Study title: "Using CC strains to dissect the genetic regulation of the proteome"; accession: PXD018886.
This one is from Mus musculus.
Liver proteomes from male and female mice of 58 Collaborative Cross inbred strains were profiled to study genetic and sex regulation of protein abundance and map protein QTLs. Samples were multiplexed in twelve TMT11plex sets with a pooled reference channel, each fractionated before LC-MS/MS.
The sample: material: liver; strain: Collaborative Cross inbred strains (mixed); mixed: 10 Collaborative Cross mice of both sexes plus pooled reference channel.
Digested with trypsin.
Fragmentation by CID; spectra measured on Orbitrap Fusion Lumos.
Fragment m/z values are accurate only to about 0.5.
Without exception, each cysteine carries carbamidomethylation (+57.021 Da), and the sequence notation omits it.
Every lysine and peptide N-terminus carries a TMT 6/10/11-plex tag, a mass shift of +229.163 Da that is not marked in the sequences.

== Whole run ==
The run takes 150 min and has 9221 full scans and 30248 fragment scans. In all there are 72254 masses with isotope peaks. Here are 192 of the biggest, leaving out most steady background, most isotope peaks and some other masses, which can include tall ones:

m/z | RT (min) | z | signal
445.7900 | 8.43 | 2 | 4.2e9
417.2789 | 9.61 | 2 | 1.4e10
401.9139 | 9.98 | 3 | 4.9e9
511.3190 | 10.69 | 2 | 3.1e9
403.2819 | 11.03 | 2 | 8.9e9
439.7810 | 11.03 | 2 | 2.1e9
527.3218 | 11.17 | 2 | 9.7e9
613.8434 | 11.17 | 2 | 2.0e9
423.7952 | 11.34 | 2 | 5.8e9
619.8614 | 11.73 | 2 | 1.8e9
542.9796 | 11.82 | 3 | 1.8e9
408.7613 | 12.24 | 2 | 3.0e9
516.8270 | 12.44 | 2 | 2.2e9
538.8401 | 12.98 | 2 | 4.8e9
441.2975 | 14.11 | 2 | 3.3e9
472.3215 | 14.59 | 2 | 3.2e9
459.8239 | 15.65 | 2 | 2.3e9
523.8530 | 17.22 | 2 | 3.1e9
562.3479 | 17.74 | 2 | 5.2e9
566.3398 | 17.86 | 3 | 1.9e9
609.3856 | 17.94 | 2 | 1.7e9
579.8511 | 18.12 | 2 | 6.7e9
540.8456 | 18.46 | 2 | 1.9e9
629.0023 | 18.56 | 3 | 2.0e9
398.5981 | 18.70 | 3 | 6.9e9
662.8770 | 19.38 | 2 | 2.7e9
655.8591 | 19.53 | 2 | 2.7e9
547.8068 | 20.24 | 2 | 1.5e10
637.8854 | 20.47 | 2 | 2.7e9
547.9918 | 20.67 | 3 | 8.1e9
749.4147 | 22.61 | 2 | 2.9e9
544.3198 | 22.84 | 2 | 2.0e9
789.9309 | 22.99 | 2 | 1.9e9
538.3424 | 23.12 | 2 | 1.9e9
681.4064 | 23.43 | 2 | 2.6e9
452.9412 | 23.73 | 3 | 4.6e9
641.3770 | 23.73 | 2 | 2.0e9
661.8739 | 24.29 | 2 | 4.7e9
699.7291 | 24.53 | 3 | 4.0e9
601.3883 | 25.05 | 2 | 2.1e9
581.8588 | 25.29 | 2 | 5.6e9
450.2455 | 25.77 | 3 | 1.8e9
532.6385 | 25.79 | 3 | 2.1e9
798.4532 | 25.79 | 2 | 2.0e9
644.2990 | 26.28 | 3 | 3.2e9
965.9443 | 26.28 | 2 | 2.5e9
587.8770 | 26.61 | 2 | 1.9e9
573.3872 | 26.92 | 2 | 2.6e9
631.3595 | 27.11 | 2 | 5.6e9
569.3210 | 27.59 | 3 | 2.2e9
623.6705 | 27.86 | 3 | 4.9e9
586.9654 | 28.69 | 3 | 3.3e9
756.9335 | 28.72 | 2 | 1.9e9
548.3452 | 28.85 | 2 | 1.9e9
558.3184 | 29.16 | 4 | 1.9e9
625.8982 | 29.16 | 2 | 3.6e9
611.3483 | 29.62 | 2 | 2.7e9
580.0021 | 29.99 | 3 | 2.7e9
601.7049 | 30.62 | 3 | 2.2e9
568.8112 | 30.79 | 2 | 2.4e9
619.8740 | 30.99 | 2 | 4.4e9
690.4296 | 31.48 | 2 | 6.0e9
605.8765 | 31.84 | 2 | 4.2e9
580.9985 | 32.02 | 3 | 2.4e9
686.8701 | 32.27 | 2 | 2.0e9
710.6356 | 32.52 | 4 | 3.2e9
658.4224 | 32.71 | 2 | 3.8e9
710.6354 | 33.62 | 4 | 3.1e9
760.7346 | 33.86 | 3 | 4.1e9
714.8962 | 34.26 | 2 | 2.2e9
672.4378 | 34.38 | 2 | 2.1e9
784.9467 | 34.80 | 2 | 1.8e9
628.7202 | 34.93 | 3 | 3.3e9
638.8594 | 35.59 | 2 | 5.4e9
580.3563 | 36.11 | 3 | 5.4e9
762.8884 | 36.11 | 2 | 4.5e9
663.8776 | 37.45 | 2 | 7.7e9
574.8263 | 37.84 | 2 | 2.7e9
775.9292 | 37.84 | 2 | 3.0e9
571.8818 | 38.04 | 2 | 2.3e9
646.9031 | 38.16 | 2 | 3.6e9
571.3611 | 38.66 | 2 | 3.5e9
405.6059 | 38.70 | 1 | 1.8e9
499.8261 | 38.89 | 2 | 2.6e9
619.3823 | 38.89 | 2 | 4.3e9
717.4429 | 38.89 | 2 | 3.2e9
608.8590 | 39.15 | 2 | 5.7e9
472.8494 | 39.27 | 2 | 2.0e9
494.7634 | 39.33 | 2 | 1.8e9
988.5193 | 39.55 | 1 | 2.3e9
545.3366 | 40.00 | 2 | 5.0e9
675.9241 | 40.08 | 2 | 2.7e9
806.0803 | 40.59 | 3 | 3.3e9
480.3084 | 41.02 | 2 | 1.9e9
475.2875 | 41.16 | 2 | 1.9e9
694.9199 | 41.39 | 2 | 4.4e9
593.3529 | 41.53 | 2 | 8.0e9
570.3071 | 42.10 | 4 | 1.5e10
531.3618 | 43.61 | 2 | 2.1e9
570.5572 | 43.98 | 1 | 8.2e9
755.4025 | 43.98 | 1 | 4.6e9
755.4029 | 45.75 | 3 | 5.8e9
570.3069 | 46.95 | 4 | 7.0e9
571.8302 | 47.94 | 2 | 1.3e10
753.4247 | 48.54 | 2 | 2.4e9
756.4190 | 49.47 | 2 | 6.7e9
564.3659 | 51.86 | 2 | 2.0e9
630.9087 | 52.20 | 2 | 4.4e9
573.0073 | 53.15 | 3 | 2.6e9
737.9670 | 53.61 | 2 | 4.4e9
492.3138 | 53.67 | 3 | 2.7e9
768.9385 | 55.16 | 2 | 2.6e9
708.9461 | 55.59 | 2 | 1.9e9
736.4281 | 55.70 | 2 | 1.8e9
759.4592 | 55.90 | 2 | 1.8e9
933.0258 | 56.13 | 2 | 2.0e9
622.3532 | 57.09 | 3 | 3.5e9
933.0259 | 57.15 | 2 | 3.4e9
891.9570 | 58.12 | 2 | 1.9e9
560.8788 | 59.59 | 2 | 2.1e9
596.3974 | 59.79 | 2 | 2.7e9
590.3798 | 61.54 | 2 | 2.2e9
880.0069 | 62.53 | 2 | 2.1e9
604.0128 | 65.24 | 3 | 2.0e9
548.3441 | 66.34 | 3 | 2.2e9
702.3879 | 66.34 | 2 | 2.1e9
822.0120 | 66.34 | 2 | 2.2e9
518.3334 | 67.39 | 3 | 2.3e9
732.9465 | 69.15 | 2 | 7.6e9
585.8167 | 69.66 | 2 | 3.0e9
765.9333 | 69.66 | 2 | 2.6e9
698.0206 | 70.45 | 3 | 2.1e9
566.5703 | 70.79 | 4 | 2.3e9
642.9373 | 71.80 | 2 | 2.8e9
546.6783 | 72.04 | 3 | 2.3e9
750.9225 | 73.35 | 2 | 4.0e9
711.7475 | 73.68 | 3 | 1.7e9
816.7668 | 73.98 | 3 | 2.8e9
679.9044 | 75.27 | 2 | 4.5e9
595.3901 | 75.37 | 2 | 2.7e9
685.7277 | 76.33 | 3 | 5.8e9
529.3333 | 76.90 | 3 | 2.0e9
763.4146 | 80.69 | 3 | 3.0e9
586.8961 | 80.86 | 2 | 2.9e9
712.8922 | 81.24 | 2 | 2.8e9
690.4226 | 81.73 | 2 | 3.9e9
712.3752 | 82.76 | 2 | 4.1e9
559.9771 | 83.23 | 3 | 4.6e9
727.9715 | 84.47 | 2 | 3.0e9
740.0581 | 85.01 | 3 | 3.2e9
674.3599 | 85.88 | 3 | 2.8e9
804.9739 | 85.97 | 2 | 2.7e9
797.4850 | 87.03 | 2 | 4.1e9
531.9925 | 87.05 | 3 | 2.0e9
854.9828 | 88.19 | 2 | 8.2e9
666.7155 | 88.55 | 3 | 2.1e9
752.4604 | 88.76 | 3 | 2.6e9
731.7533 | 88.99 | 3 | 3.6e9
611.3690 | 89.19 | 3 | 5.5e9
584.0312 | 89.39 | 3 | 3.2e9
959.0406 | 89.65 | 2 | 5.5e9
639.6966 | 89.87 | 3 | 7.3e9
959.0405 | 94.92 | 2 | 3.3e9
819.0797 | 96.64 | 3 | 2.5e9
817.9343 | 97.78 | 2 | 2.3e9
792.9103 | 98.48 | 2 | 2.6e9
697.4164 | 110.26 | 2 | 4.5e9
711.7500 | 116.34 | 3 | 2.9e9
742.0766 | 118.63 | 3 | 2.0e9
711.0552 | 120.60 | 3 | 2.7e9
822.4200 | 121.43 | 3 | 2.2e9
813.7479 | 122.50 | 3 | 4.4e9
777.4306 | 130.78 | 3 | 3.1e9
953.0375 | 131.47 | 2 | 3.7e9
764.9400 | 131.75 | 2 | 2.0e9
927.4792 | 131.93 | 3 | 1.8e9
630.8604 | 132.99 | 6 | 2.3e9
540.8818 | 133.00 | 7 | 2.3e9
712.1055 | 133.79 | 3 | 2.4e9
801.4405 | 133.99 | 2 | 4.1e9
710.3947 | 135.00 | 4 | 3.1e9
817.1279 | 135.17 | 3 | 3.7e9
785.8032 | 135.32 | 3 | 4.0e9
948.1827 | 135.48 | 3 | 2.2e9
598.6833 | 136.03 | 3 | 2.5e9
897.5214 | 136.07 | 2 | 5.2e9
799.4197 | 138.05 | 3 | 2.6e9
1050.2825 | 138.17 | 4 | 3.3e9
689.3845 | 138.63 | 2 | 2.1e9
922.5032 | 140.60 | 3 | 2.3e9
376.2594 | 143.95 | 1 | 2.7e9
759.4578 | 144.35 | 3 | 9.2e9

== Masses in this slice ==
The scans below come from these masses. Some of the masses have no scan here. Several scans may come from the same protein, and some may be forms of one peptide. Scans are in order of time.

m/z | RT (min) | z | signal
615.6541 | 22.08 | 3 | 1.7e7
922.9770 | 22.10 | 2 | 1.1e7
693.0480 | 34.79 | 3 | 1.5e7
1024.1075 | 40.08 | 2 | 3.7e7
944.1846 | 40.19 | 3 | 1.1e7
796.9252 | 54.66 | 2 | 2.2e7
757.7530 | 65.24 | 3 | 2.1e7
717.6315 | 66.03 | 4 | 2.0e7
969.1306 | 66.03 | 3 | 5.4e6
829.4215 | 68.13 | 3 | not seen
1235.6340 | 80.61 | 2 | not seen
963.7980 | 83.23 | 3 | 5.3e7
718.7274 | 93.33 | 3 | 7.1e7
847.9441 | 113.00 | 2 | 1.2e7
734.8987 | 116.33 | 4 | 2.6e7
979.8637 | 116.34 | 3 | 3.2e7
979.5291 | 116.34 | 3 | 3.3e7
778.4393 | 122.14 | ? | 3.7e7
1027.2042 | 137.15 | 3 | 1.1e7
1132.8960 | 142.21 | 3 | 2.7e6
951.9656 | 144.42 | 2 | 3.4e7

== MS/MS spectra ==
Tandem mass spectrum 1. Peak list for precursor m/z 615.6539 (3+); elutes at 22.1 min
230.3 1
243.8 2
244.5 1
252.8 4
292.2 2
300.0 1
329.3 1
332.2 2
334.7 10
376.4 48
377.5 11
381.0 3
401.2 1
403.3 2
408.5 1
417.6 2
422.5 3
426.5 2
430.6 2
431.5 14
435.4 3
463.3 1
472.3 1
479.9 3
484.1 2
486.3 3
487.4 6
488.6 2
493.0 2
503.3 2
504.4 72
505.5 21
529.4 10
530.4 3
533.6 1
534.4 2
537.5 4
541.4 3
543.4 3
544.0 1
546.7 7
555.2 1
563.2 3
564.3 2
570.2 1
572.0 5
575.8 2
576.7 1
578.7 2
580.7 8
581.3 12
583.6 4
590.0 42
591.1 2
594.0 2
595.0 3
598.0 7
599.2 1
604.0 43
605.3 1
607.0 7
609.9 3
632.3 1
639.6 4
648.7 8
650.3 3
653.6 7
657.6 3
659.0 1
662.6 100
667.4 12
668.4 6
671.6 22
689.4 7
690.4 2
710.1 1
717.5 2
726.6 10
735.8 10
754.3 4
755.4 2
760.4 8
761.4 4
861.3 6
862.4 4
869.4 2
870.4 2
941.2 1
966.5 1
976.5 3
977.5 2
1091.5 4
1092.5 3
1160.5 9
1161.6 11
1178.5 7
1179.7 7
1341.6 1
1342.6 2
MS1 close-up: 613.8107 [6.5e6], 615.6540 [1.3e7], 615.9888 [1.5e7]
Peptide candidates:
  VTVCATDDSYQK: 99%
Fragment assignments: 334.7 y3(2+), 376.4 y1, 377.5 y1 isotope, 431.5 b6(2+), 486.3 y2-H2O, 487.4 y2-NH3, 504.4 y2, 505.5 y2 isotope, 529.4 b3, 530.4 b3 isotope, 543.4 y7(2+), 590.0 b9(2+), 662.6 b10-H2O(2+), 667.4 y3, 668.4 y3 isotope, 671.6 b10(2+), 689.4 b4, 690.4 b4 isotope, 726.6 b11-H2O(2+), 735.8 b11(2+), 754.3 y4, 755.4 y4 isotope, 760.4 b5, 761.4 b5 isotope, 861.3 b6, 862.4 b6 isotope, 869.4 y5, 870.4 y5 isotope, 976.5 b7, 977.5 b7 isotope, 1091.5 b8, 1092.5 b8 isotope, 1160.5 b9-H2O, 1178.5 b9, 1179.7 b9 isotope, 1341.6 b10

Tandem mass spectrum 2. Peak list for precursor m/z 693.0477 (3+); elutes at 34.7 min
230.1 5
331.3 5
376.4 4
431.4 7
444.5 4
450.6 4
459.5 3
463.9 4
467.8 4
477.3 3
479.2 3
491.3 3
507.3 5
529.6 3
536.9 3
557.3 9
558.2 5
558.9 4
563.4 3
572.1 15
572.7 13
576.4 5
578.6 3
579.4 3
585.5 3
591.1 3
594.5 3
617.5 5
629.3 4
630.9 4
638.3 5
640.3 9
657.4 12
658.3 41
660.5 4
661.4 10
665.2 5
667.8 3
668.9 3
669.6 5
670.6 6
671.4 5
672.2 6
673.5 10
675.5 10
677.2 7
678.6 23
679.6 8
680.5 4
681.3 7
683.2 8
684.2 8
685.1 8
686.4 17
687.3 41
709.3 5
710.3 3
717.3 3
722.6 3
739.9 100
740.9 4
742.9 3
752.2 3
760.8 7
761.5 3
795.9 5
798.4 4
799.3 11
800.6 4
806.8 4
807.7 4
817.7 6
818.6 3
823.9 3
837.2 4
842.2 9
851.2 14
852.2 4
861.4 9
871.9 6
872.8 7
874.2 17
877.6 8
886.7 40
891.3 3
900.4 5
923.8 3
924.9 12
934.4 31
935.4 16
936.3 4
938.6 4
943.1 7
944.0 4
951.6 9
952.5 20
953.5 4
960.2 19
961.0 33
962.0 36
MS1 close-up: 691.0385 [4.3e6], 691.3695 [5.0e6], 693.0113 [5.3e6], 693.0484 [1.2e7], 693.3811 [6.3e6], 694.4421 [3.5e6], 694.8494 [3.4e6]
Peptide candidates:
  TILEITSRPQASSSAMR: 99%
Fragment assignments: 557.3 b3, 572.1 b8(2+), 638.3 y6, 640.3 y12(2+), 686.4 b4, 687.3 parent-H2O(3+), 709.3 y7, 799.3 b5, 851.2 b14(2+), 874.2 y16(2+), 886.7 b15(2+), 900.4 b6, 934.4 y9, 935.4 y9 isotope

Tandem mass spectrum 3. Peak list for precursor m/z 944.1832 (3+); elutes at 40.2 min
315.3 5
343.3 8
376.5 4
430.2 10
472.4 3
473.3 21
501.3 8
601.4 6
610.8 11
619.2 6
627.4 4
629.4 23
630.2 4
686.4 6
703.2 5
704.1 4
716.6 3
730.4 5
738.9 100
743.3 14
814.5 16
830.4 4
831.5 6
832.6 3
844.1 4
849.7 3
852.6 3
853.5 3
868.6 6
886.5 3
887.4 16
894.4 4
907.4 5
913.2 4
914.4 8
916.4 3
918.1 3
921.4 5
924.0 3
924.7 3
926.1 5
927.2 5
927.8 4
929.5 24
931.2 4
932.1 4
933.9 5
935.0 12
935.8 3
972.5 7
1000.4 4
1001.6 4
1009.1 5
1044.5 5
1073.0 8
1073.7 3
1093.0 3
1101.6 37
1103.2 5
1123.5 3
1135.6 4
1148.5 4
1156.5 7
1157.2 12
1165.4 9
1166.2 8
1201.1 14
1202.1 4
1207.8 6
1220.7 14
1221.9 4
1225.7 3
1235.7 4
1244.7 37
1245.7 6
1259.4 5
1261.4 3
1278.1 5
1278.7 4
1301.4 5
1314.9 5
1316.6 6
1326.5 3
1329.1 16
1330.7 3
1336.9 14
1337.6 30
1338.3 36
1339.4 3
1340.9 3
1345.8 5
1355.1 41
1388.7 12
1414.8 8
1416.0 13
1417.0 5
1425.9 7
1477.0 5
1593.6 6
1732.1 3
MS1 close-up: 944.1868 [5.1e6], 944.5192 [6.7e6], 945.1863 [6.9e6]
Peptide candidates:
  LSAQGGAQPSVEAPAPPRPTATQLTR: 99%
Fragment assignments: 343.3 b1, 430.2 b2, 473.3 a3, 501.3 b3, 629.4 b4, 630.2 b4 isotope, 686.4 b5, 738.9 y14(2+), 743.3 b6, 814.5 b7, 887.4 y8, 972.5 b18(2+), 1009.1 y19(2+), 1044.5 y20(2+), 1101.6 y22(2+), 1165.4 y23(2+), 1201.1 y24(2+), 1220.7 y11-NH3, 1225.7 b11, 1244.7 y25(2+), 1329.1 b25(2+), 1336.9 b12-H2O, 1337.6 b12-NH3, 1388.7 y13-NH3, 1425.9 b13

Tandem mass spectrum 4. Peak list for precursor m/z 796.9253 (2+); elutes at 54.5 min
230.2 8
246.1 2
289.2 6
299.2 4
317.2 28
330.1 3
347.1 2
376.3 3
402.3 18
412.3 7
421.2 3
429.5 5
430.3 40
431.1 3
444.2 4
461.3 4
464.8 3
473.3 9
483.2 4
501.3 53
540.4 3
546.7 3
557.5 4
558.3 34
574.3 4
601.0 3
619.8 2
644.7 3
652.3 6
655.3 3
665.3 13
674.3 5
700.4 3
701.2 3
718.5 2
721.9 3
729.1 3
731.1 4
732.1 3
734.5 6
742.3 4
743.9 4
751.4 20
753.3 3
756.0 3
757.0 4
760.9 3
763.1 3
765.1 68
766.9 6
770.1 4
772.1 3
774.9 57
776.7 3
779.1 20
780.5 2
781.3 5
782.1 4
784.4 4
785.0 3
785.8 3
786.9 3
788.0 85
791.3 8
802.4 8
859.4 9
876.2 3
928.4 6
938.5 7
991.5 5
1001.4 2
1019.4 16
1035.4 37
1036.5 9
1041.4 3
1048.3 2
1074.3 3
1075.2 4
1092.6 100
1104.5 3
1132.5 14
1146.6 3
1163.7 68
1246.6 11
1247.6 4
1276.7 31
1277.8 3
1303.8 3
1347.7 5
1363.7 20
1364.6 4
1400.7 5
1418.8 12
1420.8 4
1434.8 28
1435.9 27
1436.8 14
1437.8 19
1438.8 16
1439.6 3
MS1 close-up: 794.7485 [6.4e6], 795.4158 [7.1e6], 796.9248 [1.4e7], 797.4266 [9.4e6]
Peptide candidates:
  SLAGPFGCLNTAR: 99%
Fragment assignments: 246.1 y2, 289.2 a1, 317.2 b1, 347.1 y3, 402.3 a2, 412.3 b2-H2O, 430.3 b2, 444.2 y4-NH3, 461.3 y4, 473.3 a3, 483.2 b3-H2O, 501.3 b3, 540.4 b4-H2O, 558.3 b4, 574.3 y5, 655.3 b5, 734.5 y6, 784.4 b6-H2O, 788.0 parent-H2O(2+), 791.3 y7, 802.4 b6, 859.4 b7, 938.5 y8, 1019.4 b8, 1035.4 y9, 1036.5 y9 isotope, 1092.6 y10, 1132.5 b9, 1146.6 y11-NH3, 1163.7 y11, 1246.6 b10, 1247.6 b10 isotope, 1276.7 y12, 1277.8 y12 isotope, 1347.7 b11, 1400.7 b12-H2O, 1418.8 b12

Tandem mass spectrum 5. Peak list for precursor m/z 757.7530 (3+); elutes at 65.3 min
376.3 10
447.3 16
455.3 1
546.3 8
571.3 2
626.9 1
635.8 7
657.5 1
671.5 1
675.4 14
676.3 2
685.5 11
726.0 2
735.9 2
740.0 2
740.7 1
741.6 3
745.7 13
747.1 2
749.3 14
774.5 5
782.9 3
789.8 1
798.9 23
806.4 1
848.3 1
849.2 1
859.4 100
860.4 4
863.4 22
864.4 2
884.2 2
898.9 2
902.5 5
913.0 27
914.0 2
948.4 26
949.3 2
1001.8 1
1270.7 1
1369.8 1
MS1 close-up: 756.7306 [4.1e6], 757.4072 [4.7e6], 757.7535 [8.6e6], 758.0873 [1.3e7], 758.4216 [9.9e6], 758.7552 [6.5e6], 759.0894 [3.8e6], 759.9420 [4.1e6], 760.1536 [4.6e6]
Peptide candidates:
  GHVTGIDMTEVQVEVAK: 99%
Fragment assignments: 376.3 y1, 447.3 y2, 546.3 y3, 635.8 b10(2+), 675.4 y4, 676.3 y4 isotope, 685.5 b11(2+), 749.3 b12(2+), 774.5 y5, 798.9 b13(2+), 863.4 b14(2+), 902.5 y6, 913.0 b15(2+), 948.4 b16(2+)

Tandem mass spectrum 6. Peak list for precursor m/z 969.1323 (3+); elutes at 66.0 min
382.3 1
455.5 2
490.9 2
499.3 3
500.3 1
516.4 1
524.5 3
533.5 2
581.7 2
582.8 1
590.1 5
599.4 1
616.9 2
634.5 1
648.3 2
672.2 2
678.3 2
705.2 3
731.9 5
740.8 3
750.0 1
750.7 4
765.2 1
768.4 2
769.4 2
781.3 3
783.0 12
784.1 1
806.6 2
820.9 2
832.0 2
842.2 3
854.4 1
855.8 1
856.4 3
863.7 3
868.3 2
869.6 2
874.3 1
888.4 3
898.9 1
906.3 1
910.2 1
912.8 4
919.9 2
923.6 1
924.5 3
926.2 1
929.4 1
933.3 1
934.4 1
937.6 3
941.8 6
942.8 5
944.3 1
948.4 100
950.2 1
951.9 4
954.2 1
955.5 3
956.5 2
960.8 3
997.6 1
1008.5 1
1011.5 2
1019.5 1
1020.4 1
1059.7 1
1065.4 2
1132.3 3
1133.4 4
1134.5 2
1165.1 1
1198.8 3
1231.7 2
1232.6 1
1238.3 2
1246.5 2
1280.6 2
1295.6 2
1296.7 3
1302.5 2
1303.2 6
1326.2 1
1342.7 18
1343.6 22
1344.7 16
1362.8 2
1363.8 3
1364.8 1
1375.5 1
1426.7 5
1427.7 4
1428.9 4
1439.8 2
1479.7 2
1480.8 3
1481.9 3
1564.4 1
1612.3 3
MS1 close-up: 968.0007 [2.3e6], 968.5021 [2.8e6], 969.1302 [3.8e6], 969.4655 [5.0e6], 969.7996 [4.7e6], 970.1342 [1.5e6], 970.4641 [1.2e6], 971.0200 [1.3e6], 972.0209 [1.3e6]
Peptide candidates:
  SMM(ox)SVQSSLVMHPIYTYGSEEQR: 45%
  SM(ox)MSVQSSLVMHPIYTYGSEEQR: 40%
Fragment assignments, taking the likeliest candidate: 648.3 y5, 705.2 y6, 781.3 b5, 955.5 y16(2+), 1065.4 b8-H2O, 1342.7 y11, 1426.7 b11, 1427.7 b11 isotope, 1479.7 y12

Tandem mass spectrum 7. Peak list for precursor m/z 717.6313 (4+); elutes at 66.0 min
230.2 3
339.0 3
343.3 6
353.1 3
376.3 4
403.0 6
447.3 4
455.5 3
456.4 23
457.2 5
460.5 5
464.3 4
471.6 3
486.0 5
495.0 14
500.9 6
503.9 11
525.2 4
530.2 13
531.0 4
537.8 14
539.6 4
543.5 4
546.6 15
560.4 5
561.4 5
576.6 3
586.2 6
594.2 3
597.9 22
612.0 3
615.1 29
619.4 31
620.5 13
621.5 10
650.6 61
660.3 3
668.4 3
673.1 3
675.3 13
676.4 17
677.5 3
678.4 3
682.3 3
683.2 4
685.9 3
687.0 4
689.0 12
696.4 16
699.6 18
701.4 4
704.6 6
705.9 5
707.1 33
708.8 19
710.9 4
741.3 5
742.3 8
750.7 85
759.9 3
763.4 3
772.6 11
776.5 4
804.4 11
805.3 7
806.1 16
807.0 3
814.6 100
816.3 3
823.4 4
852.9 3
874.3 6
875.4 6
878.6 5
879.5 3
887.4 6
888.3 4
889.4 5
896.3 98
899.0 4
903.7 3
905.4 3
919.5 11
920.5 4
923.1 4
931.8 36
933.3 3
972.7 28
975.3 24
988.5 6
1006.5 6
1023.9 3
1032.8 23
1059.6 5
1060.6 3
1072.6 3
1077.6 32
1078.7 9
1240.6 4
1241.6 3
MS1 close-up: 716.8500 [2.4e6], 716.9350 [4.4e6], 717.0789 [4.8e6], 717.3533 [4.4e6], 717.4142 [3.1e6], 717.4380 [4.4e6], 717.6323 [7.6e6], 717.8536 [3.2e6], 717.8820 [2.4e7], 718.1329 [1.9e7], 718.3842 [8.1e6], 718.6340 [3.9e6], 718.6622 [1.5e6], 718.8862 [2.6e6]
Peptide candidates:
  LIYGQDSAYQSIAHYRPISNVSR: 99%
Fragment assignments: 343.3 b1, 456.4 b2, 503.9 b7(2+), 546.6 y9(2+), 597.9 y15(3+), 615.1 y10(2+), 619.4 b3, 620.5 b3 isotope, 650.6 y11(2+) or y17(3+), 675.3 y6, 676.4 b4, 677.5 b4 isotope, 689.0 y18(3+), 699.6 b16(3+), 707.1 y12(2+), 750.7 y13(2+), 772.6 y7, 804.4 b5, 805.3 b5 isotope, 814.6 y14(2+), 896.3 y15(2+), 919.5 b6, 920.5 b6 isotope, 931.8 y16(2+), 975.3 y17(2+), 1006.5 b7, 1032.8 y18(2+), 1059.6 b8-H2O, 1077.6 b8, 1078.7 b8 isotope, 1240.6 b9, 1241.6 b9 isotope

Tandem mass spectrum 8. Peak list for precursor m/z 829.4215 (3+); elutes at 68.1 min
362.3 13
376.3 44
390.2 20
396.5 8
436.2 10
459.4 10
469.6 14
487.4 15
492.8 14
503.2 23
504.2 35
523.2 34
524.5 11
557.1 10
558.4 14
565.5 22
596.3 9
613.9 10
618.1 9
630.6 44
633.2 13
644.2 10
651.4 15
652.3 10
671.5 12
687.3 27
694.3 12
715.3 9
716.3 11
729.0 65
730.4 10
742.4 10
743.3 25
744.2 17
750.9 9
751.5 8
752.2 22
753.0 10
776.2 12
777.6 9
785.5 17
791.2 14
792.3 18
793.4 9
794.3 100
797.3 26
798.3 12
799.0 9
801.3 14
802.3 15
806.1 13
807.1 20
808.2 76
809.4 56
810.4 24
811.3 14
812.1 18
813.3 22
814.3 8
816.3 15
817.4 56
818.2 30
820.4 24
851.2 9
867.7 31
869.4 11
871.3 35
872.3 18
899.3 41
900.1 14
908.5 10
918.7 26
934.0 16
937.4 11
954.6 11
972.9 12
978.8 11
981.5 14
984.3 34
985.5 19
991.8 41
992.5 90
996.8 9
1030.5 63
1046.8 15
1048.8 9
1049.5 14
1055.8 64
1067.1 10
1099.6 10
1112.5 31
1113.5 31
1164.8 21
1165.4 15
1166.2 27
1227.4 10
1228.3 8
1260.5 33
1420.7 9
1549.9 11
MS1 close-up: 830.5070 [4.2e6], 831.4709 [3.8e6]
Peptide candidates:
  ELDGVQLQFCEQGTQM(ox)K selected as M+1: 90%
  ELDGVQLQ(deam)FCEQGTQM(ox)K: 5%
Fragment assignments, taking the likeliest candidate: 376.3 y1, 523.2 y2, 613.9 y8(2+), 630.6 b9(2+), 633.2 y3-H2O, 644.2 b4, 651.4 y3, 687.3 y9(2+), 743.3 b5, 751.5 y10(2+), 752.2 y4, 753.0 y4 isotope, 792.3 y5-NH3, 793.4 y5-NH3 isotope, 808.2 y11(2+), 867.7 b13(2+), 871.3 b6, 872.3 b6 isotope, 937.4 y6, 984.3 b7, 985.5 b7 isotope, 1049.5 y7-NH3, 1055.8 b16(2+), 1112.5 b8

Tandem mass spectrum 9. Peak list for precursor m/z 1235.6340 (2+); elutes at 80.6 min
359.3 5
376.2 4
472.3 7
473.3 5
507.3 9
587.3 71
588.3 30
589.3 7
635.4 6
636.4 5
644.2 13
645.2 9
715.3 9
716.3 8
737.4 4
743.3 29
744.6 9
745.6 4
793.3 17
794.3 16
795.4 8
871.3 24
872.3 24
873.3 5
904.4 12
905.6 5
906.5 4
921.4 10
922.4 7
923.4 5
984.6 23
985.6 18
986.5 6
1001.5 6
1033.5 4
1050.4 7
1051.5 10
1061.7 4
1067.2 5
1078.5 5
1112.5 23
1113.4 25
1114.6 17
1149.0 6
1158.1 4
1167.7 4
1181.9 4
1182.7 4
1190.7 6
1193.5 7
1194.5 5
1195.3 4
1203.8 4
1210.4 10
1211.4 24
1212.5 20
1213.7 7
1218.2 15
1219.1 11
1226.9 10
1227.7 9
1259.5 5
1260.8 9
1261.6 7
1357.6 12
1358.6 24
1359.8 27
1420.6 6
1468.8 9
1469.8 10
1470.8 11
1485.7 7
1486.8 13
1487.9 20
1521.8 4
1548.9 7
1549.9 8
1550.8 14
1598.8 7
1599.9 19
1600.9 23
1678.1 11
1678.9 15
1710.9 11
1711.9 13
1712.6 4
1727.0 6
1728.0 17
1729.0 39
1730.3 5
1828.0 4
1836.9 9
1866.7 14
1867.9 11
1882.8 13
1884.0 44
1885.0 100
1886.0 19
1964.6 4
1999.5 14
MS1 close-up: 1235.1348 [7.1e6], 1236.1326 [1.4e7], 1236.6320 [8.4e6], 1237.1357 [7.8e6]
Peptide candidates:
  ELDGVQLQFCEQGTQMK selected as M+1: 75%
  ELDGVQLQFCEQGTQ(deam)MK: 15%
Fragment assignments, taking the likeliest candidate: 376.2 y1, 472.3 b2, 507.3 y2, 587.3 b3, 588.3 b3 isotope, 635.4 y3, 644.2 b4, 715.3 a5, 743.3 b5, 793.3 y5, 871.3 b6, 904.4 y6-NH3 or y13-H2O(2+), 921.4 y6, 922.4 y6 isotope, 984.6 b7, 985.6 b7 isotope, 1033.5 y7-NH3, 1050.4 y7, 1112.5 b8, 1193.5 y8-NH3, 1194.5 y8-NH3 isotope, 1210.4 y8, 1259.5 b9, 1357.6 y9, 1485.7 y10, 1598.8 y11, 1727.0 y12, 1882.8 y14

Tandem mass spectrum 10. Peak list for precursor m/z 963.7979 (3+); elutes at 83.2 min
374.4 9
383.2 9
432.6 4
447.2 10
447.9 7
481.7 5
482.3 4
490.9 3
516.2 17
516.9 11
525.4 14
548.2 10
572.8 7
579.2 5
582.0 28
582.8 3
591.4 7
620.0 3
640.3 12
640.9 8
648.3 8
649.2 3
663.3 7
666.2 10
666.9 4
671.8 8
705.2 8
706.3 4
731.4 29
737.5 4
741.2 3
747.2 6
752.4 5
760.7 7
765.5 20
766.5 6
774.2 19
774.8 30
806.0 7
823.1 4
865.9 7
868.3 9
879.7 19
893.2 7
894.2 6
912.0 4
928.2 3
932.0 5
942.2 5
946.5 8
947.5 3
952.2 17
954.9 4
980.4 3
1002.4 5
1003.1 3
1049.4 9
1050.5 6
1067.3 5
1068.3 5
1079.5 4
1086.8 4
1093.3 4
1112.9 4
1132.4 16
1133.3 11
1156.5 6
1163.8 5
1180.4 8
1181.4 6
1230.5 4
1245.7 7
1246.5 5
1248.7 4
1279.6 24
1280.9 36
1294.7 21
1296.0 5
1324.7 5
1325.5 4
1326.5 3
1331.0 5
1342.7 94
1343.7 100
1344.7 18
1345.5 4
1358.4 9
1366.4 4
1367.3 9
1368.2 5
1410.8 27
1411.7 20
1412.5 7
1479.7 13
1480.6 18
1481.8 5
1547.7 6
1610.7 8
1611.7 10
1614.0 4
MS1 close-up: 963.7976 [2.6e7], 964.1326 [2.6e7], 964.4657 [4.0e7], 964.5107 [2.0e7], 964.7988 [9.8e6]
Peptide candidates:
  SMMSVQSSLVMHPIYTYGSEEQR: 99%
Fragment assignments: 383.2 b5(2+), 447.2 b6(2+), 666.2 b4, 731.4 y12-H2O(2+), 765.5 b5 or b12-H2O(2+), 774.8 b12(2+), 806.0 y13(2+), 823.1 b13(2+), 868.3 y7, 879.7 b14(2+), 912.0 y15(2+), 946.5 y16-H2O(2+), 952.2 b15-H2O(2+), 980.4 b7, 1049.4 b8-H2O, 1132.4 y9, 1133.3 y9 isotope, 1245.7 y10, 1246.5 y10 isotope, 1279.6 b10, 1342.7 y11, 1358.4 b22(2+), 1410.8 b11, 1411.7 b11 isotope, 1479.7 y12, 1547.7 b12, 1610.7 y13

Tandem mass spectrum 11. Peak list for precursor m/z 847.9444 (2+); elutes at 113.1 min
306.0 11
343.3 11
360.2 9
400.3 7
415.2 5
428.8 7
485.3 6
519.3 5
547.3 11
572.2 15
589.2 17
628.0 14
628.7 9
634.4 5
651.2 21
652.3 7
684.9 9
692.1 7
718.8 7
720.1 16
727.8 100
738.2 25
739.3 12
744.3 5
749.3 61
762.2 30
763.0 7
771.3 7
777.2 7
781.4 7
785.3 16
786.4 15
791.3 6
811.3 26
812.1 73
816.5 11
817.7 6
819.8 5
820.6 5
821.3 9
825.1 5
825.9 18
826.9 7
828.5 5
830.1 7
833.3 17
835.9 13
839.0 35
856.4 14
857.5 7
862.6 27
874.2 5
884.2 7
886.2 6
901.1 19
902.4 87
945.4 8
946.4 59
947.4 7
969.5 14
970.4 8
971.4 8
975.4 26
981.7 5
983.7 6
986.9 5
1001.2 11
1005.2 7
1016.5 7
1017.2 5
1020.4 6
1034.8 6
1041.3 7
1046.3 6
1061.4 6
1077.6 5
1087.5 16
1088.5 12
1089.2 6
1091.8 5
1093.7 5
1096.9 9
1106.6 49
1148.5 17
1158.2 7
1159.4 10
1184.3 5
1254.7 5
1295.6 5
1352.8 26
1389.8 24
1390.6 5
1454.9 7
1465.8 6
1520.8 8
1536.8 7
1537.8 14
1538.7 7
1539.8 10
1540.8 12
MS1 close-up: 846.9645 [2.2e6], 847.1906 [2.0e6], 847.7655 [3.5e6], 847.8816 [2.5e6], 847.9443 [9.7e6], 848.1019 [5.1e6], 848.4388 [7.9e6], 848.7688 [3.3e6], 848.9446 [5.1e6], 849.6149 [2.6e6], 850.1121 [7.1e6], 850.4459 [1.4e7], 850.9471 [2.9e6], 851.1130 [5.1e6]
Peptide candidates:
  LGFSDIIMPGEMR: 99%
Fragment assignments: 306.0 y2, 343.3 b1, 400.3 b2, 519.3 a3, 547.3 b3, 572.2 y5-NH3, 589.2 y5, 634.4 b4, 720.1 y6, 749.3 b5, 833.3 y7, 839.0 parent-H2O(2+), 862.6 b6, 946.4 y8, 947.4 y8 isotope, 975.4 b7, 1061.4 y9, 1106.6 b8, 1148.5 y10, 1295.6 y11, 1352.8 y12, 1389.8 b11, 1390.6 b11 isotope, 1520.8 b12

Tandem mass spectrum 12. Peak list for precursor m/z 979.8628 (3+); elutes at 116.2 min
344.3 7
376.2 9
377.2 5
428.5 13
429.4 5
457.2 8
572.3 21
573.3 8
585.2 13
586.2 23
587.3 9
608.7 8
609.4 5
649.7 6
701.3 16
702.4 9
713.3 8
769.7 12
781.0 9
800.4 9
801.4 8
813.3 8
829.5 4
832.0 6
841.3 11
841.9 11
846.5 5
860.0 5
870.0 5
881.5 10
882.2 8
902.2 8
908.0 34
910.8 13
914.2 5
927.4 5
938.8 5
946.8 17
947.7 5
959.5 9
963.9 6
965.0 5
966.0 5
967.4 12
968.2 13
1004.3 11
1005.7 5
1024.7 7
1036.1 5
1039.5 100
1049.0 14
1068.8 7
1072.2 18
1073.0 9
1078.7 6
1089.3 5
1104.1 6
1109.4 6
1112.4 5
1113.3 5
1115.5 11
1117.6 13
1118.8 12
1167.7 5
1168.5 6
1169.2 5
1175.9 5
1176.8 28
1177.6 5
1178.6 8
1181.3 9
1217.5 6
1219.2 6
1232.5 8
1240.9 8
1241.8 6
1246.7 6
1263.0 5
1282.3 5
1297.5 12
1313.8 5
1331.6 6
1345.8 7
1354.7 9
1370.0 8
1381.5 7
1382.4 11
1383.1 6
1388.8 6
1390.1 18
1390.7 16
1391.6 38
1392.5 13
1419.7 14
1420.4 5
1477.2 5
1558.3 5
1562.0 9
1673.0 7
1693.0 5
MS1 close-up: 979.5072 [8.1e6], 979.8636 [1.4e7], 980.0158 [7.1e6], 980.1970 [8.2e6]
Peptide candidates:
  NLQQQYLQMSQEMTELRPLK selected as M+1: 65%
  NLQQQYLQ(deam)MSQEMTELRPLK: 20%
Fragment assignments, taking the likeliest candidate: 376.2 y1, 428.5 y5(2+), 457.2 b2, 585.2 b3, 586.2 y3, 587.3 y3 isotope, 608.7 y8(2+), 713.3 b4, 781.0 y11(2+), 813.3 a5, 841.3 b5, 846.5 y12(2+), 910.8 y13(2+), 967.4 y6-NH3 or y14(2+), 1004.3 b6, 1039.5 y15-H2O(2+), 1049.0 y15(2+), 1112.4 y16(2+), 1117.6 b7, 1118.8 b7 isotope, 1176.8 y17(2+), 1297.5 y19(2+), 1345.8 y9

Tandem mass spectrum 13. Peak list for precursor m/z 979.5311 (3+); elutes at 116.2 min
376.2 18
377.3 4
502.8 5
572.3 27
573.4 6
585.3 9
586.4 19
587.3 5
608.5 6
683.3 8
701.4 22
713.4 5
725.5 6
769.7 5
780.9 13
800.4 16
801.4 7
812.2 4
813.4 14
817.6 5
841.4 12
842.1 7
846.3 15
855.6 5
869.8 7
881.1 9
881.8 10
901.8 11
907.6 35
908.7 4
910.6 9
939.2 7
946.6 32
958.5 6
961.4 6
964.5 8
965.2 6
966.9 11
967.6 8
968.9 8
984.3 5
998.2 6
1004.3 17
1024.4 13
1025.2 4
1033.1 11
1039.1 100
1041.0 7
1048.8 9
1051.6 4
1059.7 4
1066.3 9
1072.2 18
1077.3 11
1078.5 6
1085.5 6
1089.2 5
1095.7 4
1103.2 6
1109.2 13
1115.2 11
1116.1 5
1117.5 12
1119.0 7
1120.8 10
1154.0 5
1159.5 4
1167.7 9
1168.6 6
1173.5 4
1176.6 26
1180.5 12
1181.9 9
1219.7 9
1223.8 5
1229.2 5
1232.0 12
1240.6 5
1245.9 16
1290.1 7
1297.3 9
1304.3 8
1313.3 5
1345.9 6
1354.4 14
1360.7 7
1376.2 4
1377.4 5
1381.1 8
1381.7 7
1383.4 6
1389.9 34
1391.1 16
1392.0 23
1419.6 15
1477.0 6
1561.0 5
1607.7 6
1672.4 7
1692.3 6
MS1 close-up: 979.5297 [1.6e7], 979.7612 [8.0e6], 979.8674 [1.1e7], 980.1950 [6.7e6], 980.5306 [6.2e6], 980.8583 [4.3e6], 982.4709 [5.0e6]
Peptide candidates:
  NLQQQYLQMSQEMTELRPLK: 99%
Fragment assignments: 376.2 y1, 377.3 y1 isotope, 585.3 b3, 586.4 y3, 587.3 y3 isotope, 713.4 b4, 725.5 y4-NH3, 780.9 y11(2+), 813.4 a5, 841.4 b5, 846.3 y12(2+), 855.6 y5, 910.6 y13(2+), 966.9 y14(2+), 1048.8 y15(2+), 1085.5 y7, 1117.5 b7, 1240.6 y18(2+), 1245.9 b8, 1297.3 y19(2+), 1345.9 y9, 1561.0 y11

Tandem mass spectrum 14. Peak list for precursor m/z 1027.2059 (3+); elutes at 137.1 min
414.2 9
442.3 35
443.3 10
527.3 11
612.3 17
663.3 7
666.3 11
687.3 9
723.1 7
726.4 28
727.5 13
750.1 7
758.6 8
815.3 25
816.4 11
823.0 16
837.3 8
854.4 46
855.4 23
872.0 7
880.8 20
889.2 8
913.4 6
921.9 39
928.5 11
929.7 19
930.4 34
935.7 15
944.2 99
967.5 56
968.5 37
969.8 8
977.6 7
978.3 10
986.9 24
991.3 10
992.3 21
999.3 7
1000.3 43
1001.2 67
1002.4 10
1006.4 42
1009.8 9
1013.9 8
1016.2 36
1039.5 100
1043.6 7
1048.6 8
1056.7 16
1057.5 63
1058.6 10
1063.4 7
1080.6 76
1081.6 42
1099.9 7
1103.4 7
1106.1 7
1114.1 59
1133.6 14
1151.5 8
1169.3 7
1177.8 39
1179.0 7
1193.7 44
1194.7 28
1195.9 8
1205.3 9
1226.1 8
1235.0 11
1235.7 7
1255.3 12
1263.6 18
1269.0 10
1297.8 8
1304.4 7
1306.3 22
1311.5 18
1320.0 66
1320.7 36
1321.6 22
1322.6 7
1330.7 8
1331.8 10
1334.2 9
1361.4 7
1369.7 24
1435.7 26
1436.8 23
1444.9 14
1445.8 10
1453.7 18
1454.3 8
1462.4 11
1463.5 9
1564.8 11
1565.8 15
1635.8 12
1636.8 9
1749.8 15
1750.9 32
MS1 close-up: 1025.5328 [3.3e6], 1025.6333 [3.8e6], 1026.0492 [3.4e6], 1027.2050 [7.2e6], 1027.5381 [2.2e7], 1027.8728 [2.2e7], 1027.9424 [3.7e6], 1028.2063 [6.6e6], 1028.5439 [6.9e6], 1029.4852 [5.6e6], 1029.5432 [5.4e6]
Peptide candidates:
  LAICQWGFDDEANHLLLQNGLPAVR: 99%
Fragment assignments: 414.2 b2, 442.3 y4, 443.3 y4 isotope, 527.3 b3, 612.3 y6, 666.3 y12(2+), 687.3 b4, 723.1 y13(2+), 726.4 y7, 727.5 y7 isotope, 758.6 y14(2+), 815.3 b5, 816.4 b5 isotope, 823.0 y15(2+), 854.4 y8, 855.4 y8 isotope, 880.8 y16(2+), 913.4 y24(3+), 944.2 b14(2+), 967.5 y9, 968.5 y9 isotope, 1000.3 b15(2+), 1057.5 b16(2+), 1063.4 y10-NH3, 1080.6 y10, 1081.6 y10 isotope, 1177.8 b18(2+), 1193.7 y11, 1194.7 y11 isotope, 1235.0 b19(2+), 1263.6 b20(2+), 1320.0 b21(2+), 1320.7 b9, 1321.6 b9 isotope, 1330.7 y12, 1435.7 b10, 1436.8 b10 isotope, 1453.7 b24(2+), 1564.8 b11, 1635.8 b12, 1636.8 b12 isotope, 1749.8 b13

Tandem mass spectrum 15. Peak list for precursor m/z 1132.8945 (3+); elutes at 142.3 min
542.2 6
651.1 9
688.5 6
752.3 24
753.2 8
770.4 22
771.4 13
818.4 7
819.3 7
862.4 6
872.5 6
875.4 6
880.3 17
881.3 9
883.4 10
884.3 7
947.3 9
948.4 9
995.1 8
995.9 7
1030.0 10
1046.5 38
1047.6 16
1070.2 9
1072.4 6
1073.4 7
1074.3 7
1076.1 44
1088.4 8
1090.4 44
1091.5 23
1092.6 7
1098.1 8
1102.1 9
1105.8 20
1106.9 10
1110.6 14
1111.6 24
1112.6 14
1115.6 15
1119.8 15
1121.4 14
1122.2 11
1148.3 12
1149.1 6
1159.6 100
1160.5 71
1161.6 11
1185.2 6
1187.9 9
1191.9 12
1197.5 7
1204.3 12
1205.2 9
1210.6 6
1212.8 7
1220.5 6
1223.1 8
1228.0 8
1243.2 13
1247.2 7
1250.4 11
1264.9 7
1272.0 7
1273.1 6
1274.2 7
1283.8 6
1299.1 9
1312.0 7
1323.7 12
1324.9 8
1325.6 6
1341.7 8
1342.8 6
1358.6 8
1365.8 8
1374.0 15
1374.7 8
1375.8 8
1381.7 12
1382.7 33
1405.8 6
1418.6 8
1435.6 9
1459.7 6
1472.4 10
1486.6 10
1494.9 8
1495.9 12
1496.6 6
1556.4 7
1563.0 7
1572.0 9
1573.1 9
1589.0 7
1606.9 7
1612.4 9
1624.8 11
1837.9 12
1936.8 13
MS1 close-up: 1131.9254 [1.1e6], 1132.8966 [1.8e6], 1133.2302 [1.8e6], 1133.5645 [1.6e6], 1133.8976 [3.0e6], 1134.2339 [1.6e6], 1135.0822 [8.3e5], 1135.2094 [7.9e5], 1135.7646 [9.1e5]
Peptide candidates:
  AFADALEVIPMALSENSGM(ox)NPIQTM(ox)TEVR: 85%
  AFADALEVIPM(ox)ALSENSGMNPIQTM(ox)TEVR: 5%
Fragment assignments, taking the likeliest candidate: 651.1 y5, 752.3 y6, 753.2 y6 isotope, 818.4 b6, 862.4 y7-H2O, 880.3 y7, 881.3 y7 isotope, 947.3 b7, 995.1 b17(2+), 1046.5 b8, 1047.6 b8 isotope, 1072.4 y9-H2O, 1073.4 y9-NH3, 1090.4 y9, 1091.5 y9 isotope, 1110.6 y20-H2O(2+), 1119.8 y20(2+), 1159.6 b9, 1160.5 b9 isotope, 1382.7 y25(2+)

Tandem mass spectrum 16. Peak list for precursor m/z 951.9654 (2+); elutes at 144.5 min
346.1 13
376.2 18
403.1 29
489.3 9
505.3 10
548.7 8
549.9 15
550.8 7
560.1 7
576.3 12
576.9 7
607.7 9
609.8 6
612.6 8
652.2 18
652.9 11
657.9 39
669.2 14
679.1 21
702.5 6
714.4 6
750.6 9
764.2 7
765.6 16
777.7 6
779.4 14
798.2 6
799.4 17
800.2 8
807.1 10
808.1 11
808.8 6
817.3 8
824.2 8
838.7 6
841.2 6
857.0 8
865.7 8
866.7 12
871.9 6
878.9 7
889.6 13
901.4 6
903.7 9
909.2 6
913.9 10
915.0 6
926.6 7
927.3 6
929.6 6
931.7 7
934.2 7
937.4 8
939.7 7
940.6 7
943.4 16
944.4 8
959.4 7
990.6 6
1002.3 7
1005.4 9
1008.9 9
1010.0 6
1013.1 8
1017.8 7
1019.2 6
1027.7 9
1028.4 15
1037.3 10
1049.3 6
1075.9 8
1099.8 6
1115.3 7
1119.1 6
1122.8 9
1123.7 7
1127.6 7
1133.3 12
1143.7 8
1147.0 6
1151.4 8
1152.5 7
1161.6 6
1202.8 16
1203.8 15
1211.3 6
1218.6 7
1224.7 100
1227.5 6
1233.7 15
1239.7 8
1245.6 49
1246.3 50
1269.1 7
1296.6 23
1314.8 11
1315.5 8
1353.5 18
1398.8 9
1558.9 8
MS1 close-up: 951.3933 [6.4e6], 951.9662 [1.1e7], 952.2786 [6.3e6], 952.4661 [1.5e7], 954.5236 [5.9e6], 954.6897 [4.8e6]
Peptide candidates: not identified

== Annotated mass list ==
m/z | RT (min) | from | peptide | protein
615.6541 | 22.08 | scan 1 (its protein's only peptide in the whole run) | VTVCATDDSYQK | Ell (rests on one peptide)
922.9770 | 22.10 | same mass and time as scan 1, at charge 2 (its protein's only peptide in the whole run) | VTVCATDDSYQK | Ell (rests on one peptide)
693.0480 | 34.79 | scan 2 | TILEITSRPQASSSAMR | Dock4
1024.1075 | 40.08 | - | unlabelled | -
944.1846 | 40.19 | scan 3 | LSAQGGAQPSVEAPAPPRPTATQLTR | Slc25a22
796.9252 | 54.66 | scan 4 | SLAGPFGCLNTAR | Gcdh
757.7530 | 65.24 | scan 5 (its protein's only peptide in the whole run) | GHVTGIDMTEVQVEVAK | As3mt (rests on one peptide)
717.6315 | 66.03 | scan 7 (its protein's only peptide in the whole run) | LIYGQDSAYQSIAHYRPISNVSR | Emd (rests on one peptide)
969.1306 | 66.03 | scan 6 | SMM(ox)SVQSSLVMHPIYTYGSEEQR (site uncertain) | Gcdh
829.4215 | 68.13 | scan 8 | ELDGVQLQFCEQGTQM(ox)K selected as M+1 | Golgb1
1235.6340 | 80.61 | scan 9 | ELDGVQLQFCEQGTQMK selected as M+1 (uncertain) | Golgb1
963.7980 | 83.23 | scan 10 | SMMSVQSSLVMHPIYTYGSEEQR | Gcdh
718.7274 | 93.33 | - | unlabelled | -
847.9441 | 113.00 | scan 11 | LGFSDIIMPGEMR | Dock4
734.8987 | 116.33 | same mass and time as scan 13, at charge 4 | NLQQQYLQMSQEMTELRPLK | Golgb1
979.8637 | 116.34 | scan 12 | NLQQQYLQMSQEMTELRPLK selected as M+1 (uncertain) | Golgb1
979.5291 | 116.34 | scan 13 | NLQQQYLQMSQEMTELRPLK | Golgb1
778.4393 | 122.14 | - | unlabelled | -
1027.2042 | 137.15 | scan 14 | LAICQWGFDDEANHLLLQNGLPAVR | Cct5
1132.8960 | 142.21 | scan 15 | AFADALEVIPMALSENSGM(ox)NPIQTM(ox)TEVR (site uncertain) | Cct5
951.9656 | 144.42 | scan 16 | unlabelled | -

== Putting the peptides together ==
- Scans 2 and 11: 2 peptides of Dedicator of cytokinesis protein 4 (Dock4, P59764). These scans cover residues 389-401 and 889-905 of its 1978 residues.
- Scans 4, 6 and 10: 2 peptides of Glutaryl-CoA dehydrogenase, mitochondrial (Gcdh, Q60759). These scans cover residues 139-161 and 282-294 of its 438 residues.
- Scans 8, 9, 12 and 13: 2 peptides of Golgb1 protein (Golgb1, B2RWW2). These scans cover residues 819-835 and 2879-2898 of its 3238 residues.
- Scans 14 and 15: 2 peptides of T-complex protein 1 subunit epsilon (Cct5, P80316). These scans cover residues 299-323 and 450-478 of its 541 residues.